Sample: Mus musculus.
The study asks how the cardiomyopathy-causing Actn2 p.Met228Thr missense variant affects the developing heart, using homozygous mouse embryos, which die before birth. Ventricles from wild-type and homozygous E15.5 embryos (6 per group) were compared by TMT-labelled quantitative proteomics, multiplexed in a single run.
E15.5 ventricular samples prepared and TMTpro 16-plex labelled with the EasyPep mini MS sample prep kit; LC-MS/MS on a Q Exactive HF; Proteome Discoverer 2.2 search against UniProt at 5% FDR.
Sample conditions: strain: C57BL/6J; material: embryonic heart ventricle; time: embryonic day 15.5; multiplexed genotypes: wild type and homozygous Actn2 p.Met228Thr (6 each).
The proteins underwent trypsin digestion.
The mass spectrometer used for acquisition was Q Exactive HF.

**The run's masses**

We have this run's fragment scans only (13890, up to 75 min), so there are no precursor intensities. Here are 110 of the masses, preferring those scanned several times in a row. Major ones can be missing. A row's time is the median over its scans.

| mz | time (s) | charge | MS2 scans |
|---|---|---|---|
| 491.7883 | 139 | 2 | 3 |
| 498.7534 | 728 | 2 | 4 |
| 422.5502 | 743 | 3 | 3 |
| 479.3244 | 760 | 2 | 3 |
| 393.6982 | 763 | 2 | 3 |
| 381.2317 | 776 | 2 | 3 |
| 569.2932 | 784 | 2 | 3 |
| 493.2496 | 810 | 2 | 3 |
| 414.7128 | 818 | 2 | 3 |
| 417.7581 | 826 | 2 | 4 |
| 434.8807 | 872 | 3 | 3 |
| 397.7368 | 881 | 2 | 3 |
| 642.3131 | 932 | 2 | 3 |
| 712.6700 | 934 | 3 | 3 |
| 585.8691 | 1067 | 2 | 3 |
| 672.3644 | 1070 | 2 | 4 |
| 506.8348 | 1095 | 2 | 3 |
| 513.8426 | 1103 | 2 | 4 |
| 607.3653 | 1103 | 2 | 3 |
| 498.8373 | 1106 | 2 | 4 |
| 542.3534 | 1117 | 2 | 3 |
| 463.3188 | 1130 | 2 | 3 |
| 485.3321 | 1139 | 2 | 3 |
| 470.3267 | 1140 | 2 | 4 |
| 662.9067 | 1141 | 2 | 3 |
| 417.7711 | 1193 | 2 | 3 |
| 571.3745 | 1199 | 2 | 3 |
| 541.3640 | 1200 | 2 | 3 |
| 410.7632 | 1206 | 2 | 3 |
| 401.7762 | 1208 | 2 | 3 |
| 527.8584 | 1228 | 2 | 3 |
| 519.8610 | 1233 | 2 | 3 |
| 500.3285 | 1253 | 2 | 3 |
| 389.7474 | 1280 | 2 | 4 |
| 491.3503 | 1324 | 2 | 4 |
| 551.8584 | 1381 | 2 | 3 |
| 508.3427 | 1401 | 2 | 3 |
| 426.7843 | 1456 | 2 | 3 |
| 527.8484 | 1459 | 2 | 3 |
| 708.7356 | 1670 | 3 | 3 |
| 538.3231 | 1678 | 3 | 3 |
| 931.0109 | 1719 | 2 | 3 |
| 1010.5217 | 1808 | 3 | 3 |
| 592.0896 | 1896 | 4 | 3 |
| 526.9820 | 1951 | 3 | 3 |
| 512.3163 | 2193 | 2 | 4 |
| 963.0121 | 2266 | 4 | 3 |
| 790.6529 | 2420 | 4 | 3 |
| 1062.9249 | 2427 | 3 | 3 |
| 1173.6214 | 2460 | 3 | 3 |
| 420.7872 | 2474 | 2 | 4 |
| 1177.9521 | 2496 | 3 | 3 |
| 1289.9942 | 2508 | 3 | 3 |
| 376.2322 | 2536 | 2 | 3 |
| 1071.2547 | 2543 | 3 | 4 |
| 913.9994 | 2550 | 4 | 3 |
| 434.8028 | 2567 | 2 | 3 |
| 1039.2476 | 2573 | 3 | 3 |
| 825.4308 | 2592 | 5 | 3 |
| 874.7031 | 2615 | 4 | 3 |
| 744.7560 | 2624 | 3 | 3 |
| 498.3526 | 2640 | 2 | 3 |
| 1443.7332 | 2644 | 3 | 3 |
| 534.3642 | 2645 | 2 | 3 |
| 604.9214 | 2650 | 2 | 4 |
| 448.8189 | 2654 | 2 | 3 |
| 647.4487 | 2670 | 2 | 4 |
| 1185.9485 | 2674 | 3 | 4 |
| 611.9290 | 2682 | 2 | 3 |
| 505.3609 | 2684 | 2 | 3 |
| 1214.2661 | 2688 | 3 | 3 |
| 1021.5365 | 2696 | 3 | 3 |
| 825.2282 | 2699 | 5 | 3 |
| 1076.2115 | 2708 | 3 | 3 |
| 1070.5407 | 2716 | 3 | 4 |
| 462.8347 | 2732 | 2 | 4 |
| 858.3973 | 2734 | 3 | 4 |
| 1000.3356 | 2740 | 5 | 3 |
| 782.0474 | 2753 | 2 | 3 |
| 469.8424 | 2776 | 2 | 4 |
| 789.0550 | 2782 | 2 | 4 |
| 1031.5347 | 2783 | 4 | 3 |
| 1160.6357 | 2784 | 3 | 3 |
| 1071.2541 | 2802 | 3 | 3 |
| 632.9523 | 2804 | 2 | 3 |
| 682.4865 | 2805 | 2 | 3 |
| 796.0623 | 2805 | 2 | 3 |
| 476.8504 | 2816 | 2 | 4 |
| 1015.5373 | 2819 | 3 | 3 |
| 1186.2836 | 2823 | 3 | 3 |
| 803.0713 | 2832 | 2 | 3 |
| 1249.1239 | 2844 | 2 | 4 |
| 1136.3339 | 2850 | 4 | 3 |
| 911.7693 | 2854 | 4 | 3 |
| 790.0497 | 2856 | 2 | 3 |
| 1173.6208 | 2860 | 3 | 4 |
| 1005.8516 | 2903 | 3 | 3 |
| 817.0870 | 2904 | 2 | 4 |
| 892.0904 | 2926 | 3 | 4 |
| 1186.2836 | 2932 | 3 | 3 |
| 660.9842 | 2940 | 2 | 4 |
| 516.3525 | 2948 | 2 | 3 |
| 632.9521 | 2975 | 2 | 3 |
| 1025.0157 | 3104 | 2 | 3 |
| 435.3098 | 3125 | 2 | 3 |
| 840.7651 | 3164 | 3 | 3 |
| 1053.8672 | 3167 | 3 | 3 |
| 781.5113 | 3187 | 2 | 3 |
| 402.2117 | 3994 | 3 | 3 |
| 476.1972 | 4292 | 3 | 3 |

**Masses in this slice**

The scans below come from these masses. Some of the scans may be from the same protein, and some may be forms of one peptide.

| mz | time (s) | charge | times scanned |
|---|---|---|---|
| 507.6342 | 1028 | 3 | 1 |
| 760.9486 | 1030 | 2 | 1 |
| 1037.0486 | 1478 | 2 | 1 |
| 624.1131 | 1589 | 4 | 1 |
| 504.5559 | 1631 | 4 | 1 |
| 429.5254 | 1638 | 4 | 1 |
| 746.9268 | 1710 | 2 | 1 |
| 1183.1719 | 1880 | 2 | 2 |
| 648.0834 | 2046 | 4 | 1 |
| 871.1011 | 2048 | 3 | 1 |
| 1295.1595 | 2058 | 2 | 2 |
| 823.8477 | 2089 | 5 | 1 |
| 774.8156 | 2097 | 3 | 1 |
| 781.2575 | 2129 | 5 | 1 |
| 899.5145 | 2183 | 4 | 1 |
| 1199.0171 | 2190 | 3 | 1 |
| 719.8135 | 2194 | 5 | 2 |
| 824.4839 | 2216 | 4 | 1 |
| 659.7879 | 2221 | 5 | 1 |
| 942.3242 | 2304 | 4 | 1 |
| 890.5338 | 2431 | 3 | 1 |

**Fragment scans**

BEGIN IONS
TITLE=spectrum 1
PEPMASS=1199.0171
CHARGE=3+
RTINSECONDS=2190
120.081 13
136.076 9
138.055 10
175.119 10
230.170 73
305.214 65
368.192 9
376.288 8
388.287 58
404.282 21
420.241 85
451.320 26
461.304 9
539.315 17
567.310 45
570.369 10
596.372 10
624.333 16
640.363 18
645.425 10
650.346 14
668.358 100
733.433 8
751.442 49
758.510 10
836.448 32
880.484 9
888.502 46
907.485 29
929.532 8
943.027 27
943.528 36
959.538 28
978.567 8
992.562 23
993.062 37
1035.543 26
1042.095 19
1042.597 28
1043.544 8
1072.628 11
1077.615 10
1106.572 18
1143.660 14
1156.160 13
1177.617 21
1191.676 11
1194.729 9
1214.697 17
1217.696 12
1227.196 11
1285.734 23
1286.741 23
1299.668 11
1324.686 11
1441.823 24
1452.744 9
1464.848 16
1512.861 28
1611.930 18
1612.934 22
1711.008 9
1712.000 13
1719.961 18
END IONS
Annotated peaks: immonium F 120.081, immonium Y 136.076, intact tag 305.214, PAAQ internal 368.192, b1 420.241, a2 539.315, b2 567.310, HK[+304.2071] internal 570.369, K[+304.2071]Y internal 596.372, a3 640.363, b3-H2O 650.346, b3 668.358, y3-H2O 733.433, y3 751.442, b5 836.448, y4 888.502, b6 907.485, b12^2+ 943.027, b12^2+ isotope 943.528, y5 959.538, b13^2+ 992.562, b13^2+ isotope 993.062, b7 1035.543, b14^2+ 1042.095, b14^2+ isotope 1042.597, y6 1072.628, b15^2+ 1077.615, b8 1106.572, y7 1143.660, b9 1177.617, y8 1214.697, b19-H2O^2+ 1217.696, y9 1285.734, y9 isotope 1286.741, b10 1324.686, y11 1441.823, b11 1452.744, y12 1512.861, y13 1611.930, y13 isotope 1612.934, y14 1711.008, y14 isotope 1712.000
Call: [+304.2071]-DFTPAAQAAFQK[+304.2071]VVAGVAAALAHK[+304.2071]YH
Assignment confidence: 0.99
From: Beta-globin (Hbb-bs, A8DUK4)

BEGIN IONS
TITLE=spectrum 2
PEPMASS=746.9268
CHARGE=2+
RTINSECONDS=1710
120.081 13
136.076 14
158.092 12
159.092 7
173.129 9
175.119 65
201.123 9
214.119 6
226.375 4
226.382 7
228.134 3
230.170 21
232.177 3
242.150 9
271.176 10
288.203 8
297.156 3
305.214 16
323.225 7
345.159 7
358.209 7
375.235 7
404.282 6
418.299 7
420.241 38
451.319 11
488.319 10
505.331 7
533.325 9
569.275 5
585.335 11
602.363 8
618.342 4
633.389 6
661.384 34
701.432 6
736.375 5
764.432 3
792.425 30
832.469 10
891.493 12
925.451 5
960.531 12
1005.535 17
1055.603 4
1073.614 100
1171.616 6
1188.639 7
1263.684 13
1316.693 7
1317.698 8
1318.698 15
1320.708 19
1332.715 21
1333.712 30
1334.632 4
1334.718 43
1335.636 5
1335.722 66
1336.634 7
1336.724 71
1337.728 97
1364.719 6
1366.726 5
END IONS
Annotated peaks: y1-NH3 158.092, IS-CO internal 173.129, y1 175.119, IS internal 201.123, VN internal 214.119, NI internal 228.134, LQ internal 242.150, y2-NH3 271.176, y2 288.203, intact tag 305.214, MVN internal 345.159, y3-NH3 358.209, y3 375.235, b1 420.241, y4 488.319, a2 505.331, b2 533.325, y5-NH3 585.335, y5 602.363, a3 633.389, b3 661.384, y6 701.432, a4 764.432, b4 792.425, y7 832.469, b5 891.493, y8 960.531, b6 1005.535, y9-H2O 1055.603, y9 1073.614
Call: [+304.2071]-DLQMVNISLR
Assignment confidence: 0.99
From: Prohibitin-2 (Phb2, O35129)

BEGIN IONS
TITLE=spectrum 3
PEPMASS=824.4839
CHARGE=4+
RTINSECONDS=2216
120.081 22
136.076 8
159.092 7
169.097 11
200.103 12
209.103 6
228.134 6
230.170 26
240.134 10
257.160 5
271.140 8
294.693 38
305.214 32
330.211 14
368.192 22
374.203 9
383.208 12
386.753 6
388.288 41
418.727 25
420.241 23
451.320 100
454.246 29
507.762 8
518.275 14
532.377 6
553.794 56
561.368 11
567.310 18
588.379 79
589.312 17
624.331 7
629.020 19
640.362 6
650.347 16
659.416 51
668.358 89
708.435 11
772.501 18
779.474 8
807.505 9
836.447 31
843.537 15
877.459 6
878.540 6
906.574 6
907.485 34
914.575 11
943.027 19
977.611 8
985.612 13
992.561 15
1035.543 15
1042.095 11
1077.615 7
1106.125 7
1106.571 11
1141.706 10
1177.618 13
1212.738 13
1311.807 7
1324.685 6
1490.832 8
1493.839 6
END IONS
Relative to scan 1, the neutral mass is about 300.12 Da lighter. Recurring here: scan 1's b7, b8, b9, b10, b12^2+, b13^2+, b14^2+ and b15^2+. Shifted by that mass: that scan's y3 to 451.320 (y1 here), y4 to 588.379 (y2 here), y5 to 659.416 (y3 here), y6 to 772.501 (y4 here), y7 to 843.537 (y5 here).
Annotated peaks: immonium F 120.081, PA internal 169.097, AQ internal 200.103, AH internal 209.103, VAG internal 228.134, PAA internal 240.134, AAQ internal 271.140, y2^2+ 294.693, intact tag 305.214, y3^2+ 330.211, PAAQ internal 368.192, y4^2+ 386.753, b1 420.241, y1 451.320, K[+304.2071]V internal 532.377, QK[+304.2071] internal 561.368, b2 567.310, y2 588.379, a3 640.362, b3-H2O 650.347, y3 659.416, b3 668.358, FQK[+304.2071] internal 708.435, y4 772.501, AFQK[+304.2071] internal 779.474, FQK[+304.2071]V internal 807.505, b5 836.447, y5 843.537, b6 907.485, y6 914.575, b12^2+ 943.027, y14-NH3^2+ 977.611, y7 985.612, b13^2+ 992.561, b7 1035.543, b14^2+ 1042.095, b15^2+ 1077.615, b16^2+ 1106.125, b8 1106.571, y9 1141.706, b9 1177.618, y10 1212.738, y11 1311.807, b10 1324.685
Call: [+304.2071]-DFTPAAQAAFQK[+304.2071]VVAGVAAALAHK[+304.2071]
Assignment confidence: 0.99
From: Beta-globin (Hbb-bs, A8DUK4)

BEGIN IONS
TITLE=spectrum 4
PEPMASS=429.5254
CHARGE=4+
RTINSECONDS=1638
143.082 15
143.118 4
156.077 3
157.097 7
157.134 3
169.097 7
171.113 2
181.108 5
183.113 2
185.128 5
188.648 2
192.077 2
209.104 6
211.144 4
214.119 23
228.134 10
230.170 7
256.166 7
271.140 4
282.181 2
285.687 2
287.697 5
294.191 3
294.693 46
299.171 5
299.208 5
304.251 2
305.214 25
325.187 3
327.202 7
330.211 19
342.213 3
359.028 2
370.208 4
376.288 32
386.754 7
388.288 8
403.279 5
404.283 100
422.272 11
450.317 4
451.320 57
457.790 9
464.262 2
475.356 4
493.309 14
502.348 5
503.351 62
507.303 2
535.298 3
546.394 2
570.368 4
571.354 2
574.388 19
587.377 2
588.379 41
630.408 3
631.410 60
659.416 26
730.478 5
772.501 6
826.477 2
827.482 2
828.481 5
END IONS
Relative to scan 3, this peptide measures about 1579.83 Da lighter. Recurring here: that scan's y1, y2, y2^2+, y3, y3^2+, y4 and y4^2+.
Annotated peaks: AA internal 143.082, VA-CO internal 143.118, GV internal 157.097, AL-CO internal 157.134, VA internal 171.113, AH-CO internal 181.108, AL internal 185.128, AH internal 209.104, AAA internal 214.119, VAG internal 228.134, AAL internal 256.166, y2^2+ 294.693, AGVA internal 299.171, intact tag 305.214, VAGV internal 327.202, y3^2+ 330.211, a1 376.288, y4^2+ 386.754, b1 404.283, y5^2+ 422.272, y1 451.320, y6^2+ 457.790, a2 475.356, y7^2+ 493.309, b2 503.351, a3 546.394, y2-H2O 570.368, y9^2+ 571.354, b3 574.388, y2 588.379, b4 631.410, y3 659.416, b5 730.478, y4 772.501
Call: [+304.2071]-VVAGVAAALAHK[+304.2071]
Assignment confidence: 0.99
From: Beta-globin (Hbb-bs, A8DUK4)

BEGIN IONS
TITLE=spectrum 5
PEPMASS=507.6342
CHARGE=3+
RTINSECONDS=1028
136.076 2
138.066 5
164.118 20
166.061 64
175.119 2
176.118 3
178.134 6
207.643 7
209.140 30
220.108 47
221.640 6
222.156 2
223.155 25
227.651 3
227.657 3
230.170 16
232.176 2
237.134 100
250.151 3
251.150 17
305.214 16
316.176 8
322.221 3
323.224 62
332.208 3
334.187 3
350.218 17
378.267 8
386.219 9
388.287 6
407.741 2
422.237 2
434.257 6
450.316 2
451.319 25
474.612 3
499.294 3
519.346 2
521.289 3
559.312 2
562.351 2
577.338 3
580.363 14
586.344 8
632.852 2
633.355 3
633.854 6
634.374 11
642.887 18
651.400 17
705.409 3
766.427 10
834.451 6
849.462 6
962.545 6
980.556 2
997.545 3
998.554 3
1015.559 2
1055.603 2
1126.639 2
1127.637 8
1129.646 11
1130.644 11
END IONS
Annotated peaks: intact tag 305.214, y1 451.319, y7^2+ 559.312, y2-H2O 562.351, y2 580.363, y3-NH3 634.374, y3 651.400, y4 766.427, y5-H2O 849.462, y6-H2O 962.545, y6 980.556
Call: [+304.2071]-VHLTDAEK[+304.2071]
Assignment confidence: 0.90
From: Beta-globin (Hbb-bs, A8DUK4) (or a close relative)

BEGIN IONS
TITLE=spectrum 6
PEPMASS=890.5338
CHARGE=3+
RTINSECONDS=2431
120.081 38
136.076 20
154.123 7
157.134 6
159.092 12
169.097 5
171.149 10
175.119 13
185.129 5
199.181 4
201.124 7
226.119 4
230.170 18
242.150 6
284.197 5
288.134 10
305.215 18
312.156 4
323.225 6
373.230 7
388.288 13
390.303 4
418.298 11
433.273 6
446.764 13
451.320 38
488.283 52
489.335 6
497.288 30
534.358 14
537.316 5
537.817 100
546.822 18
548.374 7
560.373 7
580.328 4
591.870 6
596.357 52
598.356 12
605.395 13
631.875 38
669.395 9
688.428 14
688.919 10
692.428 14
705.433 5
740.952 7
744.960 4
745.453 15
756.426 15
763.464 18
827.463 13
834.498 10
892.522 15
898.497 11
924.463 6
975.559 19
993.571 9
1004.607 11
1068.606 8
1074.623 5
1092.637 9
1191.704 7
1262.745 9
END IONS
Annotated peaks: immonium F 120.081, GLA internal 242.150, VAI internal 284.197, intact tag 305.215, a1 390.303, b1 418.298, y1 451.320, b2 489.335, y7-H2O^2+ 497.288, y2-CH4SO 534.358, b3 560.373, y2 598.356, y3-CH4SO 605.395, y3 669.395, b4 688.428, y4-CH4SO 692.428, b5 745.453, y4 756.426, y5-CH4SO 763.464, y5 827.463, y6-CH4SO 834.498, b6 892.522, y6 898.497, b7-H2O 975.559, b7 993.571, y8-CH4SO 1004.607, y8 1068.606, b8-H2O 1074.623, b8 1092.637, b9 1191.704, b10 1262.745
Call: [+304.2071]-IAAQGFTVVAILLGLAASAM[+15.9949]K[+304.2071]
Assignment confidence: 0.99
From: HIG1 domain family member 2A (Higd2a, Q9CQJ1)

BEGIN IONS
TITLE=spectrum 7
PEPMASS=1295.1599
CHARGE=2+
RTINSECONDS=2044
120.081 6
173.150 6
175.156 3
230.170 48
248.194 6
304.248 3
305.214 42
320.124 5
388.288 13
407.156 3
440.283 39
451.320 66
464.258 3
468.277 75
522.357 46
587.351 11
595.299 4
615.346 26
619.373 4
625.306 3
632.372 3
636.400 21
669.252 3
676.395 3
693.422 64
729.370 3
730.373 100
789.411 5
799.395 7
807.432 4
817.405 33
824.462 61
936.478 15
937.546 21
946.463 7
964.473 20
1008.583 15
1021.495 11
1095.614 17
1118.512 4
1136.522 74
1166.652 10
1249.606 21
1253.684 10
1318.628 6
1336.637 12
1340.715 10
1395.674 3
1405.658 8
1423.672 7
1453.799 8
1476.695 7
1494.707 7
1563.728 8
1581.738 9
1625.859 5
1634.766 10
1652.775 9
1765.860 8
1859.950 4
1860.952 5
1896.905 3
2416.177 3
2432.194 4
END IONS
Annotated peaks: immonium F 120.081, intact tag 305.214, FGD internal 320.124, DSFG internal 407.156, a1 440.283, y1 451.320, b1 468.277, y2 522.357, a2 587.351, b2 615.346, y3-NH3 619.373, y3 636.400, y4-NH3 676.395, y4 693.422, b3 730.373, a4 789.411, b4-H2O 799.395, y5-NH3 807.432, b4 817.405, y5 824.462, a5 936.478, y6 937.546, b5-H2O 946.463, b5 964.473, y7 1008.583, b6 1021.495, y8 1095.614, b7-H2O 1118.512, b7 1136.522, y9 1166.652, b8 1249.606, y10 1253.684, b9-H2O 1318.628, b9 1336.637, y11 1340.715, a10 1395.674, b10-H2O 1405.658, b10 1423.672, y12 1453.799, b11-H2O 1476.695, b11 1494.707, b12-H2O 1563.728, b12 1581.738, y14 1625.859, b13-H2O 1634.766, b13 1652.775, b14 1765.860, y16 1859.950, y16 isotope 1860.952, b15 1896.905
Call: [+304.2071]-YFDSFGDLSSASAIMGNAK[+304.2071]
Assignment confidence: 0.99
From: Beta-globin (Hbb-bs, A8DUK4)

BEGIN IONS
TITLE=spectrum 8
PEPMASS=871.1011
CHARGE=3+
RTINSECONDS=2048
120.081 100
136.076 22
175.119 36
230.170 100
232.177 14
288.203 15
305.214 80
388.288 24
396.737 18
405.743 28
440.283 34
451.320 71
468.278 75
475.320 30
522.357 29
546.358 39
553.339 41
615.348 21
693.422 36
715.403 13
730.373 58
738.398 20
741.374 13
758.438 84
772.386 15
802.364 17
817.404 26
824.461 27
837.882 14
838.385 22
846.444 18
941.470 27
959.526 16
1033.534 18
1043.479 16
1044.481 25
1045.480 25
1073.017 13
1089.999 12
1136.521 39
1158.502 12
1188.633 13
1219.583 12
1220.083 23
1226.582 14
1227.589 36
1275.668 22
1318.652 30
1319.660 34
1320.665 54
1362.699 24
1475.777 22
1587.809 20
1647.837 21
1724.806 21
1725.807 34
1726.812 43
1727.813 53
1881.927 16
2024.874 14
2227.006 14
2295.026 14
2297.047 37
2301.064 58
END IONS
Annotated peaks: -
Call: not identified

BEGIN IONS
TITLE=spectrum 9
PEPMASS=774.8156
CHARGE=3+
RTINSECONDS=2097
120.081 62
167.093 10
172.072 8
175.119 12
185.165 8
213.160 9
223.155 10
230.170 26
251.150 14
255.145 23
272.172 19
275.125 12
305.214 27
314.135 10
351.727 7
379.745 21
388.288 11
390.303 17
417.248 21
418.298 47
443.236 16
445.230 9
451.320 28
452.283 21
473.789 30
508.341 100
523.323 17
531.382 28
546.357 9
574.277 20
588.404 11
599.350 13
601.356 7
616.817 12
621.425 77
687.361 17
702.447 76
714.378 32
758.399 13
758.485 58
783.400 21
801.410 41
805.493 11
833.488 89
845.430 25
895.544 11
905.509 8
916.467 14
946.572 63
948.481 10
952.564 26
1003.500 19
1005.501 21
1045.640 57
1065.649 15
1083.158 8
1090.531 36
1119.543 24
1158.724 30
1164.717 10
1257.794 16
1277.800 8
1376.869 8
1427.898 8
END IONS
Annotated peaks: GN internal 172.072, IV-CO internal 185.165, IV internal 213.160, HL-CO internal 223.155, HL internal 251.150, HH internal 275.125, intact tag 305.214, y4^2+ 379.745, a1 390.303, b1 418.298, LGHH internal 445.230, y1 451.320, y2 508.341, b2 531.382, b3 588.404, y3 621.425, b4 702.447, y4 758.485, a5 805.493, b5 833.488, y5 895.544, b6 946.572, y6 952.564, b7 1045.640, y7 1065.649, b8 1158.724, y8 1164.717, b9 1257.794, y9 1277.800, y10 1376.869, b11 1427.898
Call: [+304.2071]-LLGNMIVIVLGHHLGK[+304.2071]
Assignment confidence: 0.99
From: Beta-globin (Hbb-bs, A8DUK4)
Probable second peptide in the scan: [+304.2071]-FFDSFGNLSSASAIMGNPR (3+), giving y1 175.119, y2 272.172, y4 443.236, y5 574.277, b2 599.350, y6 687.361, b3 714.378, y7 758.399, b4 801.410, y8 845.430, y9 916.467, b5 948.481, y10 1003.500, b6 1005.501, y11 1090.531, b7 1119.543

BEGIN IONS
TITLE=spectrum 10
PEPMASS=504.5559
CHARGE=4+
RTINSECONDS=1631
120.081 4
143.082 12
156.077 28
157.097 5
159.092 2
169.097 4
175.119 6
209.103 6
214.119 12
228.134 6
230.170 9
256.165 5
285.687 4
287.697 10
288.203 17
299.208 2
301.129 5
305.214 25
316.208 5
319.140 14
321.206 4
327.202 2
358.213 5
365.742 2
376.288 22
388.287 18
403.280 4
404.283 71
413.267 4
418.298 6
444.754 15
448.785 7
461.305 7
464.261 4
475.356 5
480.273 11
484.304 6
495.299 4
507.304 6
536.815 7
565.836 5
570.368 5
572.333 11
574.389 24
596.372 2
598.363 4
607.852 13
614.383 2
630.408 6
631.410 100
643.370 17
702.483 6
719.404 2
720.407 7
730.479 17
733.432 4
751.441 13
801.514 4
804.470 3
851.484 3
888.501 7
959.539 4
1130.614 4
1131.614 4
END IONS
Compared with scan 4, the neutral mass is about 300.12 Da heavier. Recurring here: that scan's b1, b3, b4 and b5. Moved by the same mass, divided by the ion's charge: scan 4's y1 to 751.441 (y3 here), y2 to 888.501 (y4 here), y2^2+ to 444.754 (y4^2+ here), y3 to 959.539 (y5 here), y3^2+ to 480.273 (y5^2+ here).
Annotated peaks: AA internal 143.082, y1 156.077, GV internal 157.097, AH internal 209.103, AAA internal 214.119, VAG internal 228.134, AAL internal 256.165, y2-H2O 301.129, intact tag 305.214, y2 319.140, VAGV internal 327.202, y6^3+ 358.213, a1 376.288, b1 404.283, y4^2+ 444.754, a2 475.356, y5^2+ 480.273, y6^2+ 536.815, HK[+304.2071] internal 570.368, y7^2+ 572.333, b3 574.389, K[+304.2071]Y internal 596.372, y8^2+ 607.852, b4 631.410, y9^2+ 643.370, a5 702.483, b5 730.479, y3-H2O 733.432, y3 751.441, b6 801.514, AHK[+304.2071]Y internal 804.470, y4 888.501, y5 959.539
Call: [+304.2071]-VVAGVAAALAHK[+304.2071]YH
Assignment confidence: 0.99
From: Beta-globin (Hbb-bs, A8DUK4)

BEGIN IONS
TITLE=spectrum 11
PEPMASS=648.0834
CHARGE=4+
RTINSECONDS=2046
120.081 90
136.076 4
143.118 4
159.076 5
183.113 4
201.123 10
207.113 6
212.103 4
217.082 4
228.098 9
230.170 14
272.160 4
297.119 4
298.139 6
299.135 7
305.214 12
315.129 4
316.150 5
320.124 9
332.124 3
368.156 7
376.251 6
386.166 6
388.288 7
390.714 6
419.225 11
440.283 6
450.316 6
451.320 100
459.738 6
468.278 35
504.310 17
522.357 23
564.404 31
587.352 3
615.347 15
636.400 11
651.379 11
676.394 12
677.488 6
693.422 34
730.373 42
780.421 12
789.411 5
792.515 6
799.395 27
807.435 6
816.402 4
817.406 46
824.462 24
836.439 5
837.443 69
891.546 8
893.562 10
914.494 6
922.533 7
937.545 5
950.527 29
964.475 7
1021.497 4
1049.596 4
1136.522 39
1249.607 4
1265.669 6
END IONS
Same neutral mass as scan 7, at another charge and at about the same time. The peaks in common include scan 7's b7, b8, y1, y2, y3, y4, y5 and y6.
Annotated peaks: immonium F 120.081, immonium Y 136.076, SA internal 159.076, LS-H2O internal 183.113, LS internal 201.123, SAI internal 272.160, DLS-H2O internal 298.139, intact tag 305.214, DLS internal 316.150, FGD internal 320.124, a1 440.283, y1 451.320, b1 468.278, y2 522.357, a2 587.352, b2 615.347, y3 636.400, y4-NH3 676.394, y4 693.422, b3 730.373, a4 789.411, b4-H2O 799.395, y5-NH3 807.435, b4 817.406, y5 824.462, y6 937.545, b5 964.475, b6 1021.497, b7 1136.522, b8 1249.607
Call: [+304.2071]-YFDSFGDLSSASAIMGNAK[+304.2071]
Assignment confidence: 0.99
From: Beta-globin (Hbb-bs, A8DUK4)

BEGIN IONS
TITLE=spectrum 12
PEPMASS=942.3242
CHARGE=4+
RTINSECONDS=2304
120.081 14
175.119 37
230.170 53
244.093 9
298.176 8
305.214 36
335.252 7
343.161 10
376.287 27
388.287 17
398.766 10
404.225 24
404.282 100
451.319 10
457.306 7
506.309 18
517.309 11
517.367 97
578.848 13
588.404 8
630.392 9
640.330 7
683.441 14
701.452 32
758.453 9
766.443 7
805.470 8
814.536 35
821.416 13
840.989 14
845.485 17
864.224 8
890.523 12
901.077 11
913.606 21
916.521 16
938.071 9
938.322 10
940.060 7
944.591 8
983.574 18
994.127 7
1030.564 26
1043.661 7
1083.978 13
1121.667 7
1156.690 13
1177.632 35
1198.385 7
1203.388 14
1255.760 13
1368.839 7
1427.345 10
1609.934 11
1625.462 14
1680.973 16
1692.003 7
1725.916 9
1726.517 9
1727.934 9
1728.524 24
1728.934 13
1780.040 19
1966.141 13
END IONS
Annotated peaks: immonium F 120.081, y1 175.119, NE internal 244.093, LPS internal 298.176, intact tag 305.214, VNE internal 343.161, a1 376.287, y3 404.225, b1 404.282, y4 517.309, b2 517.367, y5 630.392, PSIVNE internal 640.330, b4-H2O 683.441, b4 701.452, y6 758.453, y11^2+ 805.470, b5 814.536, y12^2+ 840.989, y7 845.485, y13^2+ 890.523, b11^2+ 901.077, b6 913.606, y8 916.521, precursor-NH3^4+ 938.071, precursor-NH3^4+ isotope 938.322, y14^2+ 940.060, b12^2+ 944.591, y15^2+ 983.574, b13^2+ 994.127, y9 1030.564, b14^2+ 1043.661, y25^3+ 1121.667, b8 1156.690, y10 1177.632, b9 1255.760, b10 1368.839, y20^2+ 1427.345, y11 1609.934, y12 1680.973, y13 1780.040, y15 1966.141
Call: [+304.2071]-VLPSIVNEVLK[+304.2071]SVVAK[+304.2071]FNASQLITQR
Assignment confidence: 0.99
From: Prohibitin-2 (Phb2, O35129)

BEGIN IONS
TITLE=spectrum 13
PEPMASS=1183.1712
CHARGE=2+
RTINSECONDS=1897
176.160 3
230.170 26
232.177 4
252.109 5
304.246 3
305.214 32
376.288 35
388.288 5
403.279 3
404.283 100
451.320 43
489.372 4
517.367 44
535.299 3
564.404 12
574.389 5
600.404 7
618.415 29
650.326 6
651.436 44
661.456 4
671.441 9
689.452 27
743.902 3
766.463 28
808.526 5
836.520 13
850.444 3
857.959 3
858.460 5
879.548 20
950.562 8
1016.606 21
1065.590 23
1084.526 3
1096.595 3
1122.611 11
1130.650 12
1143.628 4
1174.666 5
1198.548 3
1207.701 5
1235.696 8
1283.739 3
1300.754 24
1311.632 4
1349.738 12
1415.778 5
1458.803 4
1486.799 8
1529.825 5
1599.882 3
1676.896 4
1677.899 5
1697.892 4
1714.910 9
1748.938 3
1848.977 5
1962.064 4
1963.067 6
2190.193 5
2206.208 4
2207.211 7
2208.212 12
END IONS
Annotated peaks: NH internal 252.109, intact tag 305.214, a1 376.288, b1 404.283, y1 451.320, a2 489.372, b2 517.367, y2 564.404, b3-H2O 600.404, b3 618.415, y3 651.436, a4 661.456, b4-H2O 671.441, b4 689.452, b11^2+ 743.902, y4 766.463, a5 808.526, b5 836.520, b13^2+ 857.959, b13^2+ isotope 858.460, y5 879.548, b6 950.562, y6 1016.606, b7 1065.590, b8 1122.611, y7 1130.650, precursor-NH3^2+ 1174.666, a9 1207.701, b9 1235.696, y9-NH3 1283.739, y9 1300.754, b10 1349.738, y10 1415.778, a11 1458.803, b11 1486.799, y11 1529.825, b12 1599.882, y12 1676.896, y12 isotope 1677.899, b13-NH3 1697.892, b13 1714.910, y14 1848.977, y15 1962.064, y15 isotope 1963.067
Call: [+304.2071]-VITAFNDGLNHLDSLK[+304.2071]
Assignment confidence: 0.99
From: Beta-globin (Hbb-bs, A8DUK4)

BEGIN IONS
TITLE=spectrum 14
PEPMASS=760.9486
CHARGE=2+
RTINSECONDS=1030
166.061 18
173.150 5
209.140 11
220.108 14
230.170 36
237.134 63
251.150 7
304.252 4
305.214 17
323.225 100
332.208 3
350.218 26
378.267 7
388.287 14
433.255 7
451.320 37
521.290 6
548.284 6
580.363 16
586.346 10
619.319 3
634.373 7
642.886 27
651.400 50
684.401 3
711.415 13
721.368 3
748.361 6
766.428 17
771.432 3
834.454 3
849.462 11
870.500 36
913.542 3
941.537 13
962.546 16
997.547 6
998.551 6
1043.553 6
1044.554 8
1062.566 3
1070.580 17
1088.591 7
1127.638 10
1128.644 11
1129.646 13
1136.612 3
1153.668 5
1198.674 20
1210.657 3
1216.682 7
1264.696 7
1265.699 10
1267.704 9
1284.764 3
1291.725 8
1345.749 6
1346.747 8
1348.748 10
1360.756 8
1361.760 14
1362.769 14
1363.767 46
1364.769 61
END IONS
The same neutral mass as scan 5, in a different charge state and at about the same time. Shared peaks include scan 5's y1, y2, y3 and y4.
Annotated peaks: intact tag 305.214, y1 451.320, y2 580.363, y3-NH3 634.373, y3 651.400, y4 766.428, y5-H2O 849.462, b5 870.500, a6 913.542, b6 941.537, y6-H2O 962.546, b7 1070.580
Call: [+304.2071]-VHLTDAEK[+304.2071]
Assignment confidence: 0.98
From: Beta-globin (Hbb-bs, A8DUK4) (or a close relative)

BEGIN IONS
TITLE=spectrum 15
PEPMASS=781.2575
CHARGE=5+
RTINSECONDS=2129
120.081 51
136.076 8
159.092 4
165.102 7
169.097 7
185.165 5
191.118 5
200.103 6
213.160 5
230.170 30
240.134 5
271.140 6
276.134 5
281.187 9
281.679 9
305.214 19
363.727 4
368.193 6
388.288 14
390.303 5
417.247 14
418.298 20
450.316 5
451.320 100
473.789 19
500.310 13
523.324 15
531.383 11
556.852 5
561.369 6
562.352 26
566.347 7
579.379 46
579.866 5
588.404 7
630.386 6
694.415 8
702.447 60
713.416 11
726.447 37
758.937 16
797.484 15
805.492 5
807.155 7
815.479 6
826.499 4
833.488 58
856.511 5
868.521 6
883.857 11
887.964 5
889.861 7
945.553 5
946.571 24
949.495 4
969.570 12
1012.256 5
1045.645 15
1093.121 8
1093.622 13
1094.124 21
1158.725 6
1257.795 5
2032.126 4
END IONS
Compared with scan 9, the neutral mass is about 1579.83 Da heavier. The peaks in common include that scan's b3, b4, b5, b6, b7, b8, b9 and y1.
Annotated peaks: immonium F 120.081, PA internal 169.097, IV-CO internal 185.165, AQ internal 200.103, IV internal 213.160, PAA internal 240.134, AAQ internal 271.140, FQ internal 276.134, y2-NH3^2+ 281.679, intact tag 305.214, y3^2+ 363.727, PAAQ internal 368.193, a1 390.303, b1 418.298, y1 451.320, b2 531.383, y2-H2O 561.369, y2-NH3 562.352, y2 579.379, b3 588.404, b4 702.447, y3 726.447, y4 797.484, a5 805.492, b17^3+ 807.155, b5-H2O 815.479, b5 833.488, y5 868.521, b19^3+ 889.861, b6 946.571, b22^3+ 969.570, b23^3+ 1012.256, b7 1045.645, b8 1158.725, b9 1257.795
Call: [+304.2071]-LLGNMIVIVLGHHLGK[+304.2071]DFTPAAQAAFQK[+304.2071]
Assignment confidence: 0.99
From: Beta-globin (Hbb-bs, A8DUK4)

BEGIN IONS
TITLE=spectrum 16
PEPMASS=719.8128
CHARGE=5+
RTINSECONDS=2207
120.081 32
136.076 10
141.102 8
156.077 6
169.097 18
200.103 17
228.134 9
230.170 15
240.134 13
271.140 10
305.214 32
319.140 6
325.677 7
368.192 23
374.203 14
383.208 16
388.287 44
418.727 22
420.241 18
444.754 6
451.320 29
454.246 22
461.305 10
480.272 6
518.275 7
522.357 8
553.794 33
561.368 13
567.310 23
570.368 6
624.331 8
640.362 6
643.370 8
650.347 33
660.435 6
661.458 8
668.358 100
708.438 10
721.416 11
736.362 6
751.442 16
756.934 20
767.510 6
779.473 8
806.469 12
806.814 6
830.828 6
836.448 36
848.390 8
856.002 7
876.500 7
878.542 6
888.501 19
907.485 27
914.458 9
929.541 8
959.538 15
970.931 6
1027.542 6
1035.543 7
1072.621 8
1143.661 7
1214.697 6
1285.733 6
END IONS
The same neutral mass as scan 1, at another charge and at about the same time. Shared peaks include that scan's b7, y3, y4, y5, y6, y7, y8 and y9.
Annotated peaks: immonium F 120.081, immonium Y 136.076, PA-CO internal 141.102, y1 156.077, PA internal 169.097, AQ internal 200.103, VAG internal 228.134, PAA internal 240.134, AAQ internal 271.140, intact tag 305.214, y2 319.140, PAAQ internal 368.192, b1 420.241, y4^2+ 444.754, y5^2+ 480.272, QK[+304.2071] internal 561.368, b2 567.310, HK[+304.2071] internal 570.368, a3 640.362, y9^2+ 643.370, b3-H2O 650.347, QK[+304.2071]V internal 660.435, b3 668.358, FQK[+304.2071] internal 708.438, y11^2+ 721.416, y3 751.442, y12^2+ 756.934, AFQK[+304.2071] internal 779.473, y13^2+ 806.469, y17^3+ 806.814, b5 836.448, y14^2+ 856.002, y4 888.501, b6 907.485, y5 959.538, b7 1035.543, y6 1072.621, y7 1143.661, y8 1214.697, y9 1285.733
Call: [+304.2071]-DFTPAAQAAFQK[+304.2071]VVAGVAAALAHK[+304.2071]YH
Assignment confidence: 0.99
From: Beta-globin (Hbb-bs, A8DUK4)

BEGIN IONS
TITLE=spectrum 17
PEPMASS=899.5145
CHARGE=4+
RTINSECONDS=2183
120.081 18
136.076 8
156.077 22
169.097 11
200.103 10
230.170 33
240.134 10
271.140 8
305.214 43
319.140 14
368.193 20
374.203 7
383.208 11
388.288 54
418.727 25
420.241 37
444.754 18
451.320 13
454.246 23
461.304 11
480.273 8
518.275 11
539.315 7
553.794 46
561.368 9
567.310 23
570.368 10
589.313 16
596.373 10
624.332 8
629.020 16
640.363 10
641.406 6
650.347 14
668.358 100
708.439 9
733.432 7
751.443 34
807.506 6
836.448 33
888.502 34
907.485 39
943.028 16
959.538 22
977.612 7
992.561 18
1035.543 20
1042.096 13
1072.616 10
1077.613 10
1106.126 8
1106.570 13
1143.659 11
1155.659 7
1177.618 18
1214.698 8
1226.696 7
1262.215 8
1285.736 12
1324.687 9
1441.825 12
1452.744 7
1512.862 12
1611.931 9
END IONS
Same neutral mass as scan 1, at another charge and at about the same time. The peaks in common include that scan's y5, y6, y7, y8, y9, y11, y12 and y13.
Annotated peaks: immonium F 120.081, immonium Y 136.076, y1 156.077, PA internal 169.097, AQ internal 200.103, PAA internal 240.134, AAQ internal 271.140, intact tag 305.214, y2 319.140, PAAQ internal 368.193, b1 420.241, y4^2+ 444.754, y5^2+ 480.273, a2 539.315, QK[+304.2071] internal 561.368, b2 567.310, HK[+304.2071] internal 570.368, K[+304.2071]Y internal 596.373, a3 640.363, AHK[+304.2071] internal 641.406, b3-H2O 650.347, b3 668.358, FQK[+304.2071] internal 708.439, y3-H2O 733.432, y3 751.443, FQK[+304.2071]V internal 807.506, b5 836.448, y4 888.502, b6 907.485, b12^2+ 943.028, y5 959.538, b13^2+ 992.561, b7 1035.543, b14^2+ 1042.096, y6 1072.616, b15^2+ 1077.613, b16^2+ 1106.126, y7 1143.659, b17^2+ 1155.659, b9 1177.618, y8 1214.698, b19^2+ 1226.696, b20^2+ 1262.215, y9 1285.736, b10 1324.687, y11 1441.825, b11 1452.744, y12 1512.862, y13 1611.931
Call: [+304.2071]-DFTPAAQAAFQK[+304.2071]VVAGVAAALAHK[+304.2071]YH
Assignment confidence: 0.99
From: Beta-globin (Hbb-bs, A8DUK4)

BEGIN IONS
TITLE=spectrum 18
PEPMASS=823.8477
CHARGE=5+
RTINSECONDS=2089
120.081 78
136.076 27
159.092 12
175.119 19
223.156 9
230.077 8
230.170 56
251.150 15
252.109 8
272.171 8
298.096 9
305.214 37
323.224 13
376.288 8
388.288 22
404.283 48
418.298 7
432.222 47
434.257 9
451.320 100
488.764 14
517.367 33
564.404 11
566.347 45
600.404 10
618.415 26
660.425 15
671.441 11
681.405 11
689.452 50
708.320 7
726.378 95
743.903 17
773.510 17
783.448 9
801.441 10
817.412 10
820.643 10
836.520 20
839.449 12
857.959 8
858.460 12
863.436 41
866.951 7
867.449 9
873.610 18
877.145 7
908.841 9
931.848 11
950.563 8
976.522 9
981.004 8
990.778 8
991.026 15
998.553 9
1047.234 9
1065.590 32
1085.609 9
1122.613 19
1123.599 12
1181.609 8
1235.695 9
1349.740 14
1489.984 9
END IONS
Relative to scan 13, the neutral mass is about 1749.87 Da heavier. The peaks in common include scan 13's b6, b7, b8, b9, b10, b11^2+, b13^2+ and y1.
Annotated peaks: immonium F 120.081, HL-CO internal 223.156, ND internal 230.077, HL internal 251.150, NH internal 252.109, HC[+57.0215] internal 298.096, intact tag 305.214, a1 376.288, b1 404.283, y4^2+ 432.222, y1 451.320, y5^2+ 488.764, b2 517.367, y2 566.347, b3-H2O 600.404, b3 618.415, b4-H2O 671.441, b4 689.452, y3 726.378, b11^2+ 743.903, b5 836.520, y17^3+ 839.449, b13^2+ 857.959, b13^2+ isotope 858.460, y4 863.436, y18^3+ 877.145, b6 950.563, y5 976.522, b24^3+ 1047.234, b7 1065.590, b8 1122.613, b9 1235.695, b10 1349.740
Call: [+304.2071]-VITAFNDGLNHLDSLK[+304.2071]GTFASLSELHC[+57.0215]DK[+304.2071]
Assignment confidence: 0.99
From: Beta-globin (Hbb-bs, A8DUK4)

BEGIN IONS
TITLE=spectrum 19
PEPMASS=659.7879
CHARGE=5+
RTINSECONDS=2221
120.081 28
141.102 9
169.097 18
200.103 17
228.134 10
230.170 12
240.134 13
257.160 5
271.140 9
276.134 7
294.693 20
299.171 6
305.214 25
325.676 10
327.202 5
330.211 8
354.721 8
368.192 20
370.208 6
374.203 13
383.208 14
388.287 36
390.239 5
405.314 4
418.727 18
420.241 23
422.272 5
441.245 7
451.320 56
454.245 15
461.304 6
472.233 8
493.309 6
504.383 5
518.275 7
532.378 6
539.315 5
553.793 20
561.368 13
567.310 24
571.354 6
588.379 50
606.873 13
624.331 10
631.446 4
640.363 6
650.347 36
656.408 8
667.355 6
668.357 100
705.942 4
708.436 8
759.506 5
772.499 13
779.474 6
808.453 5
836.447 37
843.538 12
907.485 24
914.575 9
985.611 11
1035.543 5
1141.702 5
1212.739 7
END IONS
The same neutral mass as scan 3, at another charge and at about the same time. Recurring here: that scan's y2^2+, y3^2+, y4, y5, y6, y7, y9 and y10.
Annotated peaks: immonium F 120.081, PA-CO internal 141.102, PA internal 169.097, AQ internal 200.103, VAG internal 228.134, PAA internal 240.134, AAQ internal 271.140, FQ internal 276.134, y2^2+ 294.693, AGVA internal 299.171, intact tag 305.214, VVAG internal 327.202, y3^2+ 330.211, PAAQ internal 368.192, b1 420.241, y5^2+ 422.272, y1 451.320, y7^2+ 493.309, K[+304.2071]V-CO internal 504.383, K[+304.2071]V internal 532.378, a2 539.315, QK[+304.2071] internal 561.368, b2 567.310, y9^2+ 571.354, y2 588.379, y10^2+ 606.873, K[+304.2071]VV internal 631.446, a3 640.363, b3-H2O 650.347, y11^2+ 656.408, b3 668.357, y12^2+ 705.942, FQK[+304.2071] internal 708.436, QK[+304.2071]VV internal 759.506, y4 772.499, AFQK[+304.2071] internal 779.474, a5 808.453, b5 836.447, y5 843.538, b6 907.485, y6 914.575, y7 985.611, b7 1035.543, y9 1141.702, y10 1212.739
Call: [+304.2071]-DFTPAAQAAFQK[+304.2071]VVAGVAAALAHK[+304.2071]
Assignment confidence: 0.99
From: Beta-globin (Hbb-bs, A8DUK4)

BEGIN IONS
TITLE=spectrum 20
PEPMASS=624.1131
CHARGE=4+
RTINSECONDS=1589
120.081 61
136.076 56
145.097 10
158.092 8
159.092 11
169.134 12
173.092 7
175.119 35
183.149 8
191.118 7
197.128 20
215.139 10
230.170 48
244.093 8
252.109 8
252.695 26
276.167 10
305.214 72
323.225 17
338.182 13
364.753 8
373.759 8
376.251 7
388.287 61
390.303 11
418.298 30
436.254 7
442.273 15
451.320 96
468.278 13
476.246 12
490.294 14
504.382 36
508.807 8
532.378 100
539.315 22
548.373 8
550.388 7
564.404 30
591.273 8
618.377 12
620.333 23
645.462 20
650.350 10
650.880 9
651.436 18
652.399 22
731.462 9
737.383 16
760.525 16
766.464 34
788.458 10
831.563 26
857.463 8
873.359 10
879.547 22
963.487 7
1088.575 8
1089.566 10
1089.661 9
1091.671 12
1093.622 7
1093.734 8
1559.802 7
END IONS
Against scan 13, this peptide measures about 128.10 Da heavier. Shared peaks include scan 13's y1, y2, y3, y4 and y5. Shifted by that mass: scan 13's b1 to 532.378 (b2 here), b2 to 645.462 (b3 here).
Annotated peaks: immonium F 120.081, intact tag 305.214, b4-H2O^2+ 364.753, b4^2+ 373.759, y1 451.320, a2 504.382, y6^2+ 508.807, b2 532.378, y2 564.404, b3 645.462, y9^2+ 650.880, y3 651.436, y4 766.464, y5 879.547
Call: K[+304.2071]VITAFNDGLNHLDSLK[+304.2071]
Assignment confidence: 0.95
From: Beta-globin (Hbb-bs, A8DUK4)

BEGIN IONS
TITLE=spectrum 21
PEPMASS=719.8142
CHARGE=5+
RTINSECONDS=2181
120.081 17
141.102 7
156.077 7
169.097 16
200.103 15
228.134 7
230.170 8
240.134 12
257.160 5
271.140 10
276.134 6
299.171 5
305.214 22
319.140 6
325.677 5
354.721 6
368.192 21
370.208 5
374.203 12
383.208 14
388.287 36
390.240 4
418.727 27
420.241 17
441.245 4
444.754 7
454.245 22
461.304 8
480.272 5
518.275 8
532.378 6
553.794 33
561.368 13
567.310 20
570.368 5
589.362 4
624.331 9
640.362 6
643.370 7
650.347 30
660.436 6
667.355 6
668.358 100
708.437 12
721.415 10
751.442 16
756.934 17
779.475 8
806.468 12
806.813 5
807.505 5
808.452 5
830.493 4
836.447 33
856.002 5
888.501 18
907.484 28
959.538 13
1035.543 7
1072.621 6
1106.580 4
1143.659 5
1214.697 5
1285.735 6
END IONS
Same neutral mass as scan 1, in a different charge state and at about the same time. Recurring here: scan 1's b8, y3, y4, y5, y6, y7, y8 and y9.
Annotated peaks: immonium F 120.081, PA-CO internal 141.102, y1 156.077, PA internal 169.097, AQ internal 200.103, VAG internal 228.134, PAA internal 240.134, AAQ internal 271.140, FQ internal 276.134, AGVA internal 299.171, intact tag 305.214, y2 319.140, PAAQ internal 368.192, b1 420.241, y4^2+ 444.754, y5^2+ 480.272, K[+304.2071]V internal 532.378, QK[+304.2071] internal 561.368, b2 567.310, HK[+304.2071] internal 570.368, a3 640.362, y9^2+ 643.370, b3-H2O 650.347, QK[+304.2071]V internal 660.436, b3 668.358, FQK[+304.2071] internal 708.437, y11^2+ 721.415, y3 751.442, y12^2+ 756.934, AFQK[+304.2071] internal 779.475, y13^2+ 806.468, y17^3+ 806.813, FQK[+304.2071]V internal 807.505, a5 808.452, y18^3+ 830.493, b5 836.447, y14^2+ 856.002, y4 888.501, b6 907.484, y5 959.538, b7 1035.543, y6 1072.621, b8 1106.580, y7 1143.659, y8 1214.697, y9 1285.735
Call: [+304.2071]-DFTPAAQAAFQK[+304.2071]VVAGVAAALAHK[+304.2071]YH
Assignment confidence: 0.99
From: Beta-globin (Hbb-bs, A8DUK4)

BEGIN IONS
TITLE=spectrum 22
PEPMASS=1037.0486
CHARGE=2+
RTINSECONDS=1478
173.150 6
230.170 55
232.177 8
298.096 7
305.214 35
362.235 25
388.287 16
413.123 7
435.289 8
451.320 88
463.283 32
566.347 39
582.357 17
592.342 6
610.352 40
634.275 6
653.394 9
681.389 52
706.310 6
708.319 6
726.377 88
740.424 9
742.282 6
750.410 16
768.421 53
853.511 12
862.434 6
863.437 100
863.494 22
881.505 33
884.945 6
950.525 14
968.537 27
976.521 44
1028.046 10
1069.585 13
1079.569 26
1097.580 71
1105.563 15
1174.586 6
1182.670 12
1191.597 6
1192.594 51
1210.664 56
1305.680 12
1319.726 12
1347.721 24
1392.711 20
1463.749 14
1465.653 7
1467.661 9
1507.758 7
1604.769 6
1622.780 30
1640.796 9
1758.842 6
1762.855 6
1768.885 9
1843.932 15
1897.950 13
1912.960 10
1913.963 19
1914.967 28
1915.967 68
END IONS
Against scan 18, this peptide measures about 2042.12 Da lighter. Shared peaks include that scan's y1, y2, y3, y4 and y5.
Annotated peaks: HC[+57.0215] internal 298.096, intact tag 305.214, b1 362.235, HC[+57.0215]D internal 413.123, a2 435.289, y1 451.320, b2 463.283, y2 566.347, a3 582.357, b3-H2O 592.342, b3 610.352, a4 653.394, b4 681.389, y3 726.377, a5 740.424, b5-H2O 750.410, b5 768.421, a6 853.511, y4 863.437, b6-H2O 863.494, b6 881.505, b7-H2O 950.525, b7 968.537, y5 976.521, precursor-H2O^2+ 1028.046, a8 1069.585, b8-H2O 1079.569, b8 1097.580, y6 1105.563, y7-H2O 1174.586, a9 1182.670, y7 1192.594, b9 1210.664, y8 1305.680, a10 1319.726, b10 1347.721, y9 1392.711, y10 1463.749, b11 1507.758, b12-H2O 1604.769, b12 1622.780
Call: [+304.2071]-GTFASLSELHC[+57.0215]DK[+304.2071]
Assignment confidence: 0.99
From: Beta-globin (Hbb-bs, A8DUK4) (or a close relative)

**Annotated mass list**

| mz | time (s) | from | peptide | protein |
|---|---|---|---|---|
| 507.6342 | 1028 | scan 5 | [+304.2071]-VHLTDAEK[+304.2071] | Hbb-bs (or a close relative) |
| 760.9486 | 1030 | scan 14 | [+304.2071]-VHLTDAEK[+304.2071] | Hbb-bs (or a close relative) |
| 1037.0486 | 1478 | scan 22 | [+304.2071]-GTFASLSELHC[+57.0215]DK[+304.2071] | Hbb-bs (or a close relative) |
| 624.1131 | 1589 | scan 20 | K[+304.2071]VITAFNDGLNHLDSLK[+304.2071] | Hbb-bs |
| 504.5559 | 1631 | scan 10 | [+304.2071]-VVAGVAAALAHK[+304.2071]YH | Hbb-bs |
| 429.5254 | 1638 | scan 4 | [+304.2071]-VVAGVAAALAHK[+304.2071] | Hbb-bs |
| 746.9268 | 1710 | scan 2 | [+304.2071]-DLQMVNISLR | Phb2 |
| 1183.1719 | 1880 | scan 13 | [+304.2071]-VITAFNDGLNHLDSLK[+304.2071] | Hbb-bs |
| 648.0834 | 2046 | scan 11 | [+304.2071]-YFDSFGDLSSASAIMGNAK[+304.2071] | Hbb-bs |
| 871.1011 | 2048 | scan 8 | unlabelled | - |
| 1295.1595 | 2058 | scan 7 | [+304.2071]-YFDSFGDLSSASAIMGNAK[+304.2071] | Hbb-bs |
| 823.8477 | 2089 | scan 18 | [+304.2071]-VITAFNDGLNHLDSLK[+304.2071]GTFASLSELHC[+57.0215]DK[+304.2071] | Hbb-bs |
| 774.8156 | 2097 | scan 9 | [+304.2071]-LLGNMIVIVLGHHLGK[+304.2071] | Hbb-bs |
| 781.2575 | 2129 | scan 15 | [+304.2071]-LLGNMIVIVLGHHLGK[+304.2071]DFTPAAQAAFQK[+304.2071] | Hbb-bs |
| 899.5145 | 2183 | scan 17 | [+304.2071]-DFTPAAQAAFQK[+304.2071]VVAGVAAALAHK[+304.2071]YH | Hbb-bs |
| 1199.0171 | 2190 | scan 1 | [+304.2071]-DFTPAAQAAFQK[+304.2071]VVAGVAAALAHK[+304.2071]YH | Hbb-bs |
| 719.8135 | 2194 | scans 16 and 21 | [+304.2071]-DFTPAAQAAFQK[+304.2071]VVAGVAAALAHK[+304.2071]YH | Hbb-bs |
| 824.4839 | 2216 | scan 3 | [+304.2071]-DFTPAAQAAFQK[+304.2071]VVAGVAAALAHK[+304.2071] | Hbb-bs |
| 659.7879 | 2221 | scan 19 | [+304.2071]-DFTPAAQAAFQK[+304.2071]VVAGVAAALAHK[+304.2071] | Hbb-bs |
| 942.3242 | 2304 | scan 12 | [+304.2071]-VLPSIVNEVLK[+304.2071]SVVAK[+304.2071]FNASQLITQR | Phb2 |
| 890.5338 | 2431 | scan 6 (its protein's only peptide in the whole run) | [+304.2071]-IAAQGFTVVAILLGLAASAM[+15.9949]K[+304.2071] | Higd2a (rests on one peptide) |

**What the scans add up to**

- Scans 1, 3, 4, 5, 7, 9, 10, 11, 13, 14, 15, 16, 17, 18, 19, 20, 21 and 22: 12 peptides of Beta-globin (Hbb-bs, A8DUK4). These scans cover residues 2-9, 42-60, 67-96 and 106-147 of its 147 residues. 2 of the peptides could also come from a close relative.
- Scans 2 and 12: 2 peptides of Prohibitin-2 (Phb2, O35129). These scans cover residues 98-107 and 132-157 of its 299 residues.